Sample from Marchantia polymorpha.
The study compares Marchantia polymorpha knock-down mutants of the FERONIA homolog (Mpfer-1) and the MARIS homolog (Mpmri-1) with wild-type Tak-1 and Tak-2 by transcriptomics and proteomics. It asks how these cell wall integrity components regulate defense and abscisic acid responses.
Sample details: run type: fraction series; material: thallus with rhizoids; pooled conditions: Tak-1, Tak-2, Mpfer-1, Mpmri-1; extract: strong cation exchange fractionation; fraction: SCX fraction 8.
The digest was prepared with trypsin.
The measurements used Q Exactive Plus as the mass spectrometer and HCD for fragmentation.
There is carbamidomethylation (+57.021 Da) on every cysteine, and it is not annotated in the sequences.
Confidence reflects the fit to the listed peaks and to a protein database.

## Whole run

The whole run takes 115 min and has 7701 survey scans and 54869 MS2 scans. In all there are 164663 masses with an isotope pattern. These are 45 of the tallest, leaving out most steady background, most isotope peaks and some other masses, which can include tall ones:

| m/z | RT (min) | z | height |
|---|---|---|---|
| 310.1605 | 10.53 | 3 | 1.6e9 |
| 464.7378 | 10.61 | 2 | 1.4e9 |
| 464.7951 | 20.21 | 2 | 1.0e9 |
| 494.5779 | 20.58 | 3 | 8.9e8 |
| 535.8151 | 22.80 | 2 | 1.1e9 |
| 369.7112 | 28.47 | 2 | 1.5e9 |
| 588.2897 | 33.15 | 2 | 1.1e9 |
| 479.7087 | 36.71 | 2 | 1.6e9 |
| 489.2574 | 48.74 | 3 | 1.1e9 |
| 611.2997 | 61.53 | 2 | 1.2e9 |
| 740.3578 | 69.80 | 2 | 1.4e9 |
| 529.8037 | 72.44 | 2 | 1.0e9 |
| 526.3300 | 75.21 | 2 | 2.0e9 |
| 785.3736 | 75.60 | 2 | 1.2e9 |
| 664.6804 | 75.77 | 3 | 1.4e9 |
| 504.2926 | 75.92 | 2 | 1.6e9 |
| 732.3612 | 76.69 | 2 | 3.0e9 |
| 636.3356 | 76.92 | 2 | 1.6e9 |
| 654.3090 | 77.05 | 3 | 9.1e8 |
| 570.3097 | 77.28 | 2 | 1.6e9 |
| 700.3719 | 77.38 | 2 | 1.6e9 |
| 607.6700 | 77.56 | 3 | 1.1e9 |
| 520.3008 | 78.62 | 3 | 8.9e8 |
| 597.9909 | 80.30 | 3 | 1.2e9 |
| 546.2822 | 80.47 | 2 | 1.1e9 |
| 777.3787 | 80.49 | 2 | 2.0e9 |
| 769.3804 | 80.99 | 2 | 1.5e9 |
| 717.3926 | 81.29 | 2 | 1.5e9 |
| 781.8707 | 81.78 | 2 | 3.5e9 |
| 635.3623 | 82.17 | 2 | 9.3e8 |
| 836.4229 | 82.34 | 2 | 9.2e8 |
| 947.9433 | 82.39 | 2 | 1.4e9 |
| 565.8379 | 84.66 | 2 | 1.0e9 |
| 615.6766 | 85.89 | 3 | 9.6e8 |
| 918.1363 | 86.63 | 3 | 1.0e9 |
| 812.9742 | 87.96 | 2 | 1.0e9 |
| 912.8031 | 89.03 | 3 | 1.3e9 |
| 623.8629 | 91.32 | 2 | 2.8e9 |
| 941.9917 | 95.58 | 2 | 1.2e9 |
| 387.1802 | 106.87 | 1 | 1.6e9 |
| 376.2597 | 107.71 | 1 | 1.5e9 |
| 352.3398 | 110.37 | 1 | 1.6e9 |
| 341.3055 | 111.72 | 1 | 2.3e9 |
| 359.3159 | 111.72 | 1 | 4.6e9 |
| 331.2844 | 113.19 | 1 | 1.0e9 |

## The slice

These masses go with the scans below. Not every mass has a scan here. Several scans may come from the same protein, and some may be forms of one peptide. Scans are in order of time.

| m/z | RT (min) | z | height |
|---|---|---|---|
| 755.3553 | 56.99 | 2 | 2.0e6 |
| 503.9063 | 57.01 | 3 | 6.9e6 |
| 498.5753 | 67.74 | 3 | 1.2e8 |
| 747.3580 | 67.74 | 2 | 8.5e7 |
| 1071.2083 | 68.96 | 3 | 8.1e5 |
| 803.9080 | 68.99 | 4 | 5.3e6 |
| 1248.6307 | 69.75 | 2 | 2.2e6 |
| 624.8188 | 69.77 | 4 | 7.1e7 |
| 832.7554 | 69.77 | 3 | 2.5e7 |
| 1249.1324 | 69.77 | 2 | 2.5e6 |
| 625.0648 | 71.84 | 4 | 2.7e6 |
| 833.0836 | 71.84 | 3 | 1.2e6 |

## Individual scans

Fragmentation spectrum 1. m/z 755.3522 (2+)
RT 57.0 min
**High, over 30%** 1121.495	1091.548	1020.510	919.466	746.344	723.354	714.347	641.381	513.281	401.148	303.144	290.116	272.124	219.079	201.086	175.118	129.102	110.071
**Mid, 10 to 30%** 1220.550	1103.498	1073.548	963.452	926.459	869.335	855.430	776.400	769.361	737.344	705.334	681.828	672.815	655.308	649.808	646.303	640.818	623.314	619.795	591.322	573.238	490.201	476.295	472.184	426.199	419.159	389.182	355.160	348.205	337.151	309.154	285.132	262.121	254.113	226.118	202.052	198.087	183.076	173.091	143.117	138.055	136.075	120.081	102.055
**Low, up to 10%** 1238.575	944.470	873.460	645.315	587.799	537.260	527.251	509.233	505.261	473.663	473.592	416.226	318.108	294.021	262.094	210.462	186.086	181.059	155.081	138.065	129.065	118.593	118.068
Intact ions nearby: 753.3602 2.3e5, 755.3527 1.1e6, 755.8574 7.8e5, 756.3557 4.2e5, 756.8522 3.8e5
What it could be:
1. EAAM(ox)ATYDKPIHF (prob. 0.90)
Assigned peaks: y2 at 303.144 | imm. H at 110.071 | y9 at 1091.548 | y8 at 1020.510 | y4 at 513.281 | y7 at 919.466 | precursor-CH4SO²⁺ at 723.354 | precursor-H2O²⁺ at 746.344 | b4-H2O at 401.148 | b3 at 272.124 | int. AAM(ox) at 290.116 | y5 at 641.381 | b2 at 201.086 | int. AM(ox) at 219.079 | y11²⁺ at 655.308 | a2 at 173.091 | y11-CH4SO²⁺ at 623.314 | b4 at 419.159 | y10²⁺ at 619.795 | b12²⁺ at 672.815 | b5-CH4SO at 426.199 | imm. F at 120.081 | b3-H2O at 254.113 | y12-H2O²⁺ at 681.828 | int. PIH at 348.205 | b4-CH4SO at 355.160 | b6-H2O at 573.238 | b5-H2O at 472.184 | b5 at 490.201 | b2-H2O at 183.076 | b8 at 869.335 | int. KPIH at 476.295 | imm. Y at 136.075 | y11-H2O²⁺ at 646.303 | y9-H2O at 1073.548 | y2-H2O at 285.132 | a1 at 102.055 | y10 at 1238.575 | y3 at 416.226 | y10-CH4SO²⁺ at 587.799

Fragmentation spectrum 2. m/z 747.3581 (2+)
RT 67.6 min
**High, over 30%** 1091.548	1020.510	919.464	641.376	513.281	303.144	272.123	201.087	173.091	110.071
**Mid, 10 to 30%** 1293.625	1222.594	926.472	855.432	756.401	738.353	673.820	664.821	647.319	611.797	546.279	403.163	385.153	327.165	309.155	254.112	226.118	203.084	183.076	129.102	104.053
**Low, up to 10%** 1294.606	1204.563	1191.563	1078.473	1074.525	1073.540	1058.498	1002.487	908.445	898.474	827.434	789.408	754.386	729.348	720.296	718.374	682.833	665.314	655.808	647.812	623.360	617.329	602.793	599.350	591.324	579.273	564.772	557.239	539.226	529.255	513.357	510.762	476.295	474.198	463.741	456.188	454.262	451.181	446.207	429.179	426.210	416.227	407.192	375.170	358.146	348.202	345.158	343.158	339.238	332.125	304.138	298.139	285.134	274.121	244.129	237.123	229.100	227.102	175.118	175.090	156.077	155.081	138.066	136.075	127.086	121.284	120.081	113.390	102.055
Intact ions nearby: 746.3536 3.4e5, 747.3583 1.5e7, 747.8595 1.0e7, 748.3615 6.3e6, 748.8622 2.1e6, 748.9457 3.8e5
Compared with scan 1, the neutral mass is about 15.99 Da lighter. Shared peaks include scan 1's b3, y2, y3, y4, y5, y7, y8 and y9. Moved by the same mass, divided by the ion's charge: scan 1's b4 to 403.163, b12²⁺ to 664.821, y10 to 1222.594, y10²⁺ to 611.797, y11²⁺ to 647.319.
What it could be:
1. EAAMATYDKPIHF (prob. 0.99)
Assigned peaks: b3 at 272.123 | y2 at 303.144 | y8 at 1020.510 | y9 at 1091.548 | y4 at 513.281 | b2 at 201.087 | imm. H at 110.071 | y5 at 641.376 | y7 at 919.464 | a2 at 173.091 | b4-H2O at 385.153 | precursor-H2O²⁺ at 738.353 | y10 at 1222.594 | b3-H2O at 254.112 | y6 at 756.401 | b4 at 403.163 | y11²⁺ at 647.319 | int. AM at 203.084 | y10²⁺ at 611.797 | imm. M at 104.053 | y11 at 1293.625 | y9²⁺ at 546.279 | b2-H2O at 183.076 | b12²⁺ at 664.821 | int. AAM at 274.121 | int. AM-CO at 175.090 | a4 at 375.170 | b6-H2O at 557.239 | y9-H2O at 1073.540 | y8²⁺ at 510.762 | b11 at 1191.563 | b5 at 474.198 | int. PIH at 348.202 | b5-H2O at 456.188 | int. KPIH at 476.295 | a5 at 446.207 | y12²⁺ at 682.833 | a3 at 244.129 | y2-H2O at 285.134 | y10-H2O²⁺ at 602.793 | imm. F at 120.081 | int. AAMA at 345.158 | int. YDK at 407.192 | int. ATYD at 451.181 | y3 at 416.227 | int. KPI at 339.238 | a1 at 102.055 | int. DKPI at 454.262 | b10 at 1078.473 | imm. Y at 136.075 | b7-H2O at 720.296 | y9-NH3 at 1074.525 | b12-H2O²⁺ at 655.808

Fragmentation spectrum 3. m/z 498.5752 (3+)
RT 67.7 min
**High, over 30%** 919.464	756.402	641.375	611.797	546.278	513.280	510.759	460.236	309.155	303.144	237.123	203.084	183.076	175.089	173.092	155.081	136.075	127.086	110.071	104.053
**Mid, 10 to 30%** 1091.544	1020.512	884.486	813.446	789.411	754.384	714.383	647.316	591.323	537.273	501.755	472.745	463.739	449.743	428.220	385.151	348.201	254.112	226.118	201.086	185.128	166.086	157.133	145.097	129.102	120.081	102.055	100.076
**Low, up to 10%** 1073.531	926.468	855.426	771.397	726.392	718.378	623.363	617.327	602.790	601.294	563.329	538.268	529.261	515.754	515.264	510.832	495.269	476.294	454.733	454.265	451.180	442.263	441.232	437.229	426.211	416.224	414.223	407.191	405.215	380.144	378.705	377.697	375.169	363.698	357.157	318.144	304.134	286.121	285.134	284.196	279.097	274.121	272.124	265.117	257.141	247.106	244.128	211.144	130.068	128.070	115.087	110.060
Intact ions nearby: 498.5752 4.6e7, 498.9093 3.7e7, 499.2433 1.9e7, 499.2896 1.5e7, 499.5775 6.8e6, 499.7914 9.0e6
Same neutral mass as scan 2, in a different charge state and at about the same time. The peaks in common include that scan's y6, y7, y8, y8²⁺, y9, y9²⁺, y10²⁺ and y11²⁺.
What it could be:
1. EAAMATYDKPIHF (prob. 0.99)
Assigned peaks: y9²⁺ at 546.278 | int. AM-CO at 175.089 | a2 at 173.092 | imm. H at 110.071 | y2 at 303.144 | imm. M at 104.053 | int. AM at 203.084 | y4 at 513.280 | y8²⁺ at 510.759 | imm. Y at 136.075 | y6 at 756.402 | b2-H2O at 183.076 | y7 at 919.464 | int. TY-CO at 237.123 | y7²⁺ at 460.236 | y10²⁺ at 611.797 | y5 at 641.375 | a1 at 102.055 | y8 at 1020.512 | b3-H2O at 254.112 | imm. F at 120.081 | b2 at 201.086 | y9-H2O²⁺ at 537.273 | y9 at 1091.544 | y11²⁺ at 647.316 | y1 at 166.086 | int. PIH at 348.201 | y8-H2O²⁺ at 501.755 | b4-H2O at 385.151 | int. AAM at 274.121 | int. TY at 265.117 | int. TYD at 380.144 | int. KPIH at 476.294 | y2-H2O at 285.134 | int. MAT at 304.134 | int. YD at 279.097 | a3 at 244.128 | int. ATYD at 451.180 | int. MAT-H2O at 286.121 | y10-H2O²⁺ at 602.790 | y3 at 416.224 | b3 at 272.124 | int. YDK at 407.191 | y6²⁺ at 378.705 | int. AMAT at 375.169 | y9-H2O at 1073.531 | int. DKPI at 454.265 | y4-H2O at 495.269 | int. PI at 211.144 | int. TY-H2O at 247.106 | y4²⁺ at 257.141
Likely co-fragmented peptide: LAVLQYYK, charge 2, m/z 499.29; its peaks: b2 at 185.128 | b3 at 284.196 | y4 at 601.294 | y5 at 714.383 | y6 at 813.446 | y7 at 884.486

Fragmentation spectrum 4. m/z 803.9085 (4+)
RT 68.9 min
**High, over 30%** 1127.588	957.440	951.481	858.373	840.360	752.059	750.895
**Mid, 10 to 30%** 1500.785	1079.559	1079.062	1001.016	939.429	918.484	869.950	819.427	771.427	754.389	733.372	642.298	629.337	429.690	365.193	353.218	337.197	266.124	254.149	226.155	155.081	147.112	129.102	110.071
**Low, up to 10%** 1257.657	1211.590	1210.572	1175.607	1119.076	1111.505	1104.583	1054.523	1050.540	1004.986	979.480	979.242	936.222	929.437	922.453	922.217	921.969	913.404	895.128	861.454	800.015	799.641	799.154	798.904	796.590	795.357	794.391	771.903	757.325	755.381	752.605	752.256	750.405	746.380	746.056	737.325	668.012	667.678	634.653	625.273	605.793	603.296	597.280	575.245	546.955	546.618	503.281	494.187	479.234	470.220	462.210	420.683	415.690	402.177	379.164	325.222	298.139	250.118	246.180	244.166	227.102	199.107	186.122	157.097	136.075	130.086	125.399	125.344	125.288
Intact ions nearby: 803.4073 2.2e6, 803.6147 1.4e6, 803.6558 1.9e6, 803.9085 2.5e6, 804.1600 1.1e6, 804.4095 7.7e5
What it could be:
1. AGHVNYDTVPGVVYTHPEVASVGKTEEQVK picked at isotope +2 (prob. 0.99)
Assigned peaks: y21²⁺ at 1127.588 | y21³⁺ at 752.059 | b9 at 957.440 | b8 at 858.373 | y17²⁺ at 951.481 | y14²⁺ at 750.895 | b8-H2O at 840.360 | b9-H2O at 939.429 | y18²⁺ at 1001.016 | b3 at 266.124 | y20²⁺ 13C at 1079.559 | b4 at 365.193 | int. VPG at 254.149 | y16²⁺ at 869.950 | imm. H at 110.071 | y1-H2O at 129.102 | int. PG at 155.081 | y14 at 1500.785 | y12-NH3²⁺ at 629.337 | b8²⁺ at 429.690 | y8 at 918.484 | y20²⁺ at 1079.062 | y1 at 147.112 | b6 at 642.298 | int. VPGV at 353.218 | y15²⁺ at 819.427 | y6 at 733.372 | a4 at 337.197 | y12-NH3 at 1257.657 | b5 at 479.234 | int. PE at 227.102 | b8-H2O²⁺ at 420.683 | b7 at 757.325 | y18³⁺ 13C at 668.012 | imm. Y at 136.075 | precursor-NH3⁴⁺ at 799.154 | y18³⁺ at 667.678 | b11 at 1111.505 | y19²⁺ at 1050.540 | y21-NH3²⁺ at 1119.076 | y1-NH3 at 130.086 | y4 at 503.281 | b12 at 1210.572 | b9-H2O²⁺ at 470.220 | y2 at 246.180 | y10 at 1104.583 | int. YTH at 402.177 | int. GK at 186.122 | y15³⁺ 13C at 546.955 | int. GV at 157.097 | y17³⁺ at 634.653 | b5-NH3 at 462.210 | b17³⁺ at 603.296 | b6-NH3 at 625.273 | y15³⁺ at 546.618 | int. PE-CO at 199.107 | b7²⁺ at 379.164 | b12-NH3²⁺ at 597.280 | int. NYDT at 494.187 | precursor-H2O⁴⁺ at 798.904 | b12²⁺ at 605.793

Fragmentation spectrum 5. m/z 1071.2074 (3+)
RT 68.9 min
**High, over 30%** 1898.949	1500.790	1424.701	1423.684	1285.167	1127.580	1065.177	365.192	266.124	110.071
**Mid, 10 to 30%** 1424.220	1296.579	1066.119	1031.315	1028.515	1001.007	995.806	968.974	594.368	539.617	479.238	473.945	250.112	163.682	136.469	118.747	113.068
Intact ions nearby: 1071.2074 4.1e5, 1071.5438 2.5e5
What it could be:
1. AGHVNYDTVPGVVYTHPEVASVGKTEEQVK picked at isotope +1 (prob. 0.90)
Assigned peaks: y21²⁺ at 1127.580 | b3 at 266.124 | imm. H at 110.071 | b4 at 365.192 | y24²⁺ at 1285.167 | y14 at 1500.790 | precursor-NH3³⁺ at 1065.177 | b18²⁺ at 968.974 | b5 at 479.238 | y18²⁺ at 1001.007

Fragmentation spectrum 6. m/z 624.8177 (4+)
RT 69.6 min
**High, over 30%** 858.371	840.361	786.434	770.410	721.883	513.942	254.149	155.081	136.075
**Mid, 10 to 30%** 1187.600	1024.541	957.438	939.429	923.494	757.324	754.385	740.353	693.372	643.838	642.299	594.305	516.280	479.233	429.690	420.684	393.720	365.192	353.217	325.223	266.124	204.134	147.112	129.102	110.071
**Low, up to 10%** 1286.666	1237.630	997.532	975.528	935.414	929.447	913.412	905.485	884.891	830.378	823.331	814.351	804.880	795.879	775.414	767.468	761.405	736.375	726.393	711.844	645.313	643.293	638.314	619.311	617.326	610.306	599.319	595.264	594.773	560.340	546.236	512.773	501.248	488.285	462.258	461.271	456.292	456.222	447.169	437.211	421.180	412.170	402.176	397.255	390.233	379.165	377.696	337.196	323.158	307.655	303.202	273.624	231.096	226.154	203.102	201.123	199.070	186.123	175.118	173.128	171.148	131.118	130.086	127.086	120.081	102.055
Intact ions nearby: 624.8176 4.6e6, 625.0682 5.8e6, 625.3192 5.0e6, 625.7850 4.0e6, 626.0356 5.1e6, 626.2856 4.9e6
What it could be:
1. AGHVNYDTVPGVVYTHPEVASVGK (prob. 0.99)
Assigned peaks: y15³⁺ at 513.942 | y15²⁺ at 770.410 | b8-H2O at 840.361 | b8 at 858.371 | y8 at 786.434 | int. VPG at 254.149 | int. PG at 155.081 | y14²⁺ at 721.883 | imm. Y at 136.075 | y2 at 204.134 | y12²⁺ at 643.838 | imm. H at 110.071 | b3 at 266.124 | y8²⁺ at 393.720 | y1-H2O at 129.102 | b9 at 957.438 | b8²⁺ at 429.690 | y11²⁺ at 594.305 | b9-H2O at 939.429 | b4 at 365.192 | int. VPGV at 353.217 | y9 at 923.494 | y11 at 1187.600 | y13²⁺ at 693.372 | b7 at 757.324 | b8-H2O²⁺ at 420.684 | y1 at 147.112 | b6 at 642.299 | y10 at 1024.541 | b5 at 479.233 | int. PGVVY at 516.280 | y3 at 303.202 | y15-H2O²⁺ at 761.405 | y1-NH3 at 130.086 | y2-H2O at 186.123 | y4 at 390.233 | b8-NH3²⁺ at 421.180 | a8 at 830.378 | int. PGVVYT at 617.326 | y6 at 560.340 | int. TV-CO at 173.128 | y5 at 461.271 | a4 at 337.196 | y10²⁺ at 512.773 | int. PG-CO at 127.086 | y12 at 1286.666 | imm. E at 102.055 | a9 at 929.447 | b7²⁺ at 379.165 | int. TV at 201.123 | int. YTH at 402.176 | y9-H2O at 905.485 | int. VYTH at 501.248
Likely co-fragmented peptide: HGDHVVVEAEDYM(ox)DDGSIIHLK, charge 4, m/z 624.54; its peaks: y3 at 397.255 | b4 at 447.169 | b6 at 645.313 | y9 at 997.532

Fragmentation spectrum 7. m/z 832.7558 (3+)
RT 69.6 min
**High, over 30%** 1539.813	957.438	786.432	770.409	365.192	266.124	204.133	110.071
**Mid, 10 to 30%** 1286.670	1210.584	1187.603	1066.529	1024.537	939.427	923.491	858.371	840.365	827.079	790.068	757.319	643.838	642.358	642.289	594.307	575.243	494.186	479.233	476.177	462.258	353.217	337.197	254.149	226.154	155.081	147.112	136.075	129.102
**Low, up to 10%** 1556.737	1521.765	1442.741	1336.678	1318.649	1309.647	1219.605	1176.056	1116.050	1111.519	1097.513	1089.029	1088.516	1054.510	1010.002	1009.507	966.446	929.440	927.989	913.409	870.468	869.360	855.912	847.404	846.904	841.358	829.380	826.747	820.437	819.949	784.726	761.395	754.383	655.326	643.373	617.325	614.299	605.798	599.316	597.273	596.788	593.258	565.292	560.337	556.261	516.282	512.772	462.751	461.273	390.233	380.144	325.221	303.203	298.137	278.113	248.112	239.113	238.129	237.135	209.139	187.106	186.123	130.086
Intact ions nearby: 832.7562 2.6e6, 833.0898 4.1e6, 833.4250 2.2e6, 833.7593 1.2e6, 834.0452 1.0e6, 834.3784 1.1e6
Same neutral mass as scan 6, at another charge and at about the same time. The peaks in common include scan 6's y9, y10, y10²⁺, y11, y11²⁺, y12, y12²⁺ and y15²⁺.
What it could be:
1. AGHVNYDTVPGVVYTHPEVASVGK (prob. 0.99)
Assigned peaks: b3 at 266.124 | y15²⁺ at 770.409 | y8 at 786.432 | imm. H at 110.071 | b9 at 957.438 | y15 at 1539.813 | b4 at 365.192 | y2 at 204.133 | y11 at 1187.603 | b9-H2O at 939.427 | y9 at 923.491 | b5 at 479.233 | y10 at 1024.537 | a4 at 337.197 | y22³⁺ at 790.068 | int. VPG at 254.149 | y1-H2O at 129.102 | b8 at 858.371 | imm. Y at 136.075 | int. VPGV at 353.217 | y1 at 147.112 | y12 at 1286.670 | precursor-NH3³⁺ at 827.079 | y20²⁺ at 1066.529 | int. PG at 155.081 | b12 at 1210.584 | b7 at 757.319 | y11²⁺ at 594.307 | b8-H2O at 840.365 | y12²⁺ at 643.838 | int. NYDT at 494.186 | b6 at 642.289 | b13 at 1309.647 | y18²⁺ at 927.989 | int. NY at 278.113 | y3 at 303.203 | b12²⁺ at 605.798 | y2-H2O at 186.123 | b3-H2O at 248.112 | y17²⁺ at 870.468 | y5 at 461.273 | b12-NH3²⁺ at 597.273 | int. HV at 237.135 | y16²⁺ at 819.949 | y4 at 390.233 | b11 at 1111.519 | y1-NH3 at 130.086 | int. PGVVY at 516.282 | precursor-H2O³⁺ at 826.747 | int. YDT at 380.144 | y15-H2O²⁺ at 761.395 | y19²⁺ 13C at 1010.002 | a3 at 238.129 | b16-NH3²⁺ at 847.404 | y6 at 560.337 | a9 at 929.440 | int. PGVVYT at 617.325 | int. HV-CO at 209.139 | y14 at 1442.741 | b15-NH3 at 1556.737 | int. TH at 239.113 | y10²⁺ at 512.772 | a6 at 614.299 | b21-H2O²⁺ at 1088.516 | b13²⁺ at 655.326 | y19²⁺ at 1009.507 | b16-H2O²⁺ at 846.904 | b12-H2O²⁺ at 596.788 | b16²⁺ at 855.912 | b11²⁺ at 556.261 | y2-NH3 at 187.106

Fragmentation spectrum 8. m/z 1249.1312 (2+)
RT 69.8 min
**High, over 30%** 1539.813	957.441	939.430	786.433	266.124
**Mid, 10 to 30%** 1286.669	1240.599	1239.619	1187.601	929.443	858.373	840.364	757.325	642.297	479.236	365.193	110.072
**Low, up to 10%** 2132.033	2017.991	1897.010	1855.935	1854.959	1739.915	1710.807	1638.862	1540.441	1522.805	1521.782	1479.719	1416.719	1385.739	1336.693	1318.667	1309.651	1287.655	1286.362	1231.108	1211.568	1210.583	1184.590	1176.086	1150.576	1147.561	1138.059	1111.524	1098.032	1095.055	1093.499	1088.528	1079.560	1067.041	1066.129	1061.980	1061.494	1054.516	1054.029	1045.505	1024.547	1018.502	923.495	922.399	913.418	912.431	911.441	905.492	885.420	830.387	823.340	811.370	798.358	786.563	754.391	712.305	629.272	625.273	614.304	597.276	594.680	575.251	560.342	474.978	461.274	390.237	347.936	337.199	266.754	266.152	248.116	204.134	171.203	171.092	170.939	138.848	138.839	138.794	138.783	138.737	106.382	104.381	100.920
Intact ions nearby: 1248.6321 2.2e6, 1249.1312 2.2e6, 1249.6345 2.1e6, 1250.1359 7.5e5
What it could be:
1. AGHVNYDTVPGVVYTHPEVASVGK picked at isotope +1 (prob. 0.99)
Assigned peaks: y15 at 1539.813 | b9 at 957.441 | y8 at 786.433 | b9-H2O at 939.430 | b3 at 266.124 | b4 at 365.193 | b8 at 858.373 | b7 at 757.325 | b5 at 479.236 | b6 at 642.297 | y12 at 1286.669 | y11 at 1187.601 | precursor-H2O²⁺ at 1239.619 | imm. H at 110.072 | b8-H2O at 840.364 | a9 at 929.443 | y22²⁺ at 1184.590 | y17 at 1739.915 | a4 at 337.199 | b16 at 1710.807 | b11-H2O at 1093.499 | y5 at 461.274 | y9 at 923.495 | y10 at 1024.547 | a6 at 614.304 | y18 at 1854.959 | y6 at 560.342 | y4 at 390.237 | b22-H2O²⁺ at 1138.059 | b12 at 1210.583 | y16 at 1638.862 | b13 at 1309.651 | b6-NH3 at 625.273 | b19²⁺ at 1018.502 | b12-NH3²⁺ at 597.276 | y15-NH3 at 1522.805 | y13 at 1385.739 | y22-NH3²⁺ at 1176.086 | y2 at 204.134 | b20²⁺ at 1054.029 | b3-H2O at 248.116 | y9-H2O at 905.492 | b11 at 1111.524 | b20-NH3²⁺ at 1045.505 | b21-H2O²⁺ at 1088.528

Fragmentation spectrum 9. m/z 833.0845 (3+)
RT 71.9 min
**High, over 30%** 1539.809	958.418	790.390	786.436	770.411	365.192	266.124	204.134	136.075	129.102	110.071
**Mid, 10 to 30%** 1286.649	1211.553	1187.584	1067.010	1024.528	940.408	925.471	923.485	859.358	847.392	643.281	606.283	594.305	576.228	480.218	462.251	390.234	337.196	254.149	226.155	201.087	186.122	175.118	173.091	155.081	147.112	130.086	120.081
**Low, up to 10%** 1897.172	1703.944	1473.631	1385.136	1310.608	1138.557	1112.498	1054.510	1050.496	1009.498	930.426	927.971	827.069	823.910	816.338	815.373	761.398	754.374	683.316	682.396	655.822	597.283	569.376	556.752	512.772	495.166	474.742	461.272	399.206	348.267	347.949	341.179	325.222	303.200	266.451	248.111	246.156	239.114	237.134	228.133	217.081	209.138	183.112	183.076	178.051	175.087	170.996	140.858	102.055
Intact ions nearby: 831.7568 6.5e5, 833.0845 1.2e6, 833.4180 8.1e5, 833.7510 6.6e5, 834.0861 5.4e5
Against scan 7, this peptide measures about 0.99 Da heavier. The peaks in common include scan 7's y10²⁺, y11, y11²⁺, y12, y15, y15²⁺, y18²⁺ and y19²⁺. Shifted by that mass: scan 7's b5 to 480.218, b6 to 643.281, b8 to 859.358, b9 to 958.418, b11 to 1112.498.
What it could be:
1. AGHVN(deam)YDTVPGVVYTHPEVASVGK (prob. 0.99)
Assigned peaks: b3 at 266.124 | y15²⁺ at 770.411 | y8 at 786.436 | y15 at 1539.809 | imm. H at 110.071 | b4 at 365.192 | y1-H2O at 129.102 | b9 at 958.418 | imm. Y at 136.075 | y2 at 204.134 | y22³⁺ at 790.390 | y11 at 1187.584 | a4 at 337.196 | b9-H2O at 940.408 | b5 at 480.218 | int. PG at 155.081 | y10 at 1024.528 | y12 at 1286.649 | int. VPG at 254.149 | y20²⁺ at 1067.010 | b8 at 859.358 | y1-NH3 at 130.086 | b6 at 643.281 | y9 at 923.485 | y1 at 147.112 | y11²⁺ at 594.305 | b12²⁺ at 606.283 | y2-H2O at 186.122 | y4 at 390.234 | y9²⁺ at 462.251 | b16-H2O²⁺ at 847.392 | b12 at 1211.553 | int. HV-CO at 209.138 | b20²⁺ at 1054.510 | b12-H2O²⁺ at 597.283 | b13²⁺ at 655.822 | b22-H2O²⁺ at 1138.557 | b11 at 1112.498 | precursor-H2O³⁺ at 827.069 | y10²⁺ at 512.772 | imm. E at 102.055 | a9 at 930.426 | y18²⁺ at 927.971 | int. HV at 237.134 | b11²⁺ at 556.752 | b3-H2O at 248.111 | y5 at 461.272 | int. DT at 217.081 | y19²⁺ at 1009.498 | y15-H2O²⁺ at 761.398 | int. TH at 239.114 | y3 at 303.200

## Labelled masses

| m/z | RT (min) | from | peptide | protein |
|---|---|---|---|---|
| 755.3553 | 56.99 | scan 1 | EAAM(ox)ATYDKPIHF | Dihydrolipoyl dehydrogenase (A0A176W2X0) |
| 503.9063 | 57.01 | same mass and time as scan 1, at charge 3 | EAAM(ox)ATYDKPIHF | Dihydrolipoyl dehydrogenase (A0A176W2X0) |
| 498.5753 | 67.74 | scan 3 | EAAMATYDKPIHF | Dihydrolipoyl dehydrogenase (A0A176W2X0) |
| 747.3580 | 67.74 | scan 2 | EAAMATYDKPIHF | Dihydrolipoyl dehydrogenase (A0A176W2X0) |
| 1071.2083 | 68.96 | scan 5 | AGHVNYDTVPGVVYTHPEVASVGKTEEQVK picked at isotope +1 | Dihydrolipoyl dehydrogenase (A0A176W2X0) |
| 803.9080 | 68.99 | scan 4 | AGHVNYDTVPGVVYTHPEVASVGKTEEQVK picked at isotope +2 | Dihydrolipoyl dehydrogenase (A0A176W2X0) |
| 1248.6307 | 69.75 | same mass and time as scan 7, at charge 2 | AGHVNYDTVPGVVYTHPEVASVGK | Dihydrolipoyl dehydrogenase (A0A176W2X0) |
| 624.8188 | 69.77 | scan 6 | AGHVNYDTVPGVVYTHPEVASVGK | Dihydrolipoyl dehydrogenase (A0A176W2X0) |
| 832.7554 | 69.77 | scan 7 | AGHVNYDTVPGVVYTHPEVASVGK | Dihydrolipoyl dehydrogenase (A0A176W2X0) |
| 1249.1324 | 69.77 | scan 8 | AGHVNYDTVPGVVYTHPEVASVGK picked at isotope +1 | Dihydrolipoyl dehydrogenase (A0A176W2X0) |
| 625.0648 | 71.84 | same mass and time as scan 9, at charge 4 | AGHVN(deam)YDTVPGVVYTHPEVASVGK | Dihydrolipoyl dehydrogenase (A0A176W2X0) |
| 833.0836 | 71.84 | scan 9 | AGHVN(deam)YDTVPGVVYTHPEVASVGK | Dihydrolipoyl dehydrogenase (A0A176W2X0) |

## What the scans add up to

- Scans 1, 2, 3, 4, 5, 6, 7, 8 and 9: 3 peptides of Dihydrolipoyl dehydrogenase (AXG93_2015s1160, A0A176W2X0). These scans cover residues 392-421 and 507-519 of its 519 residues.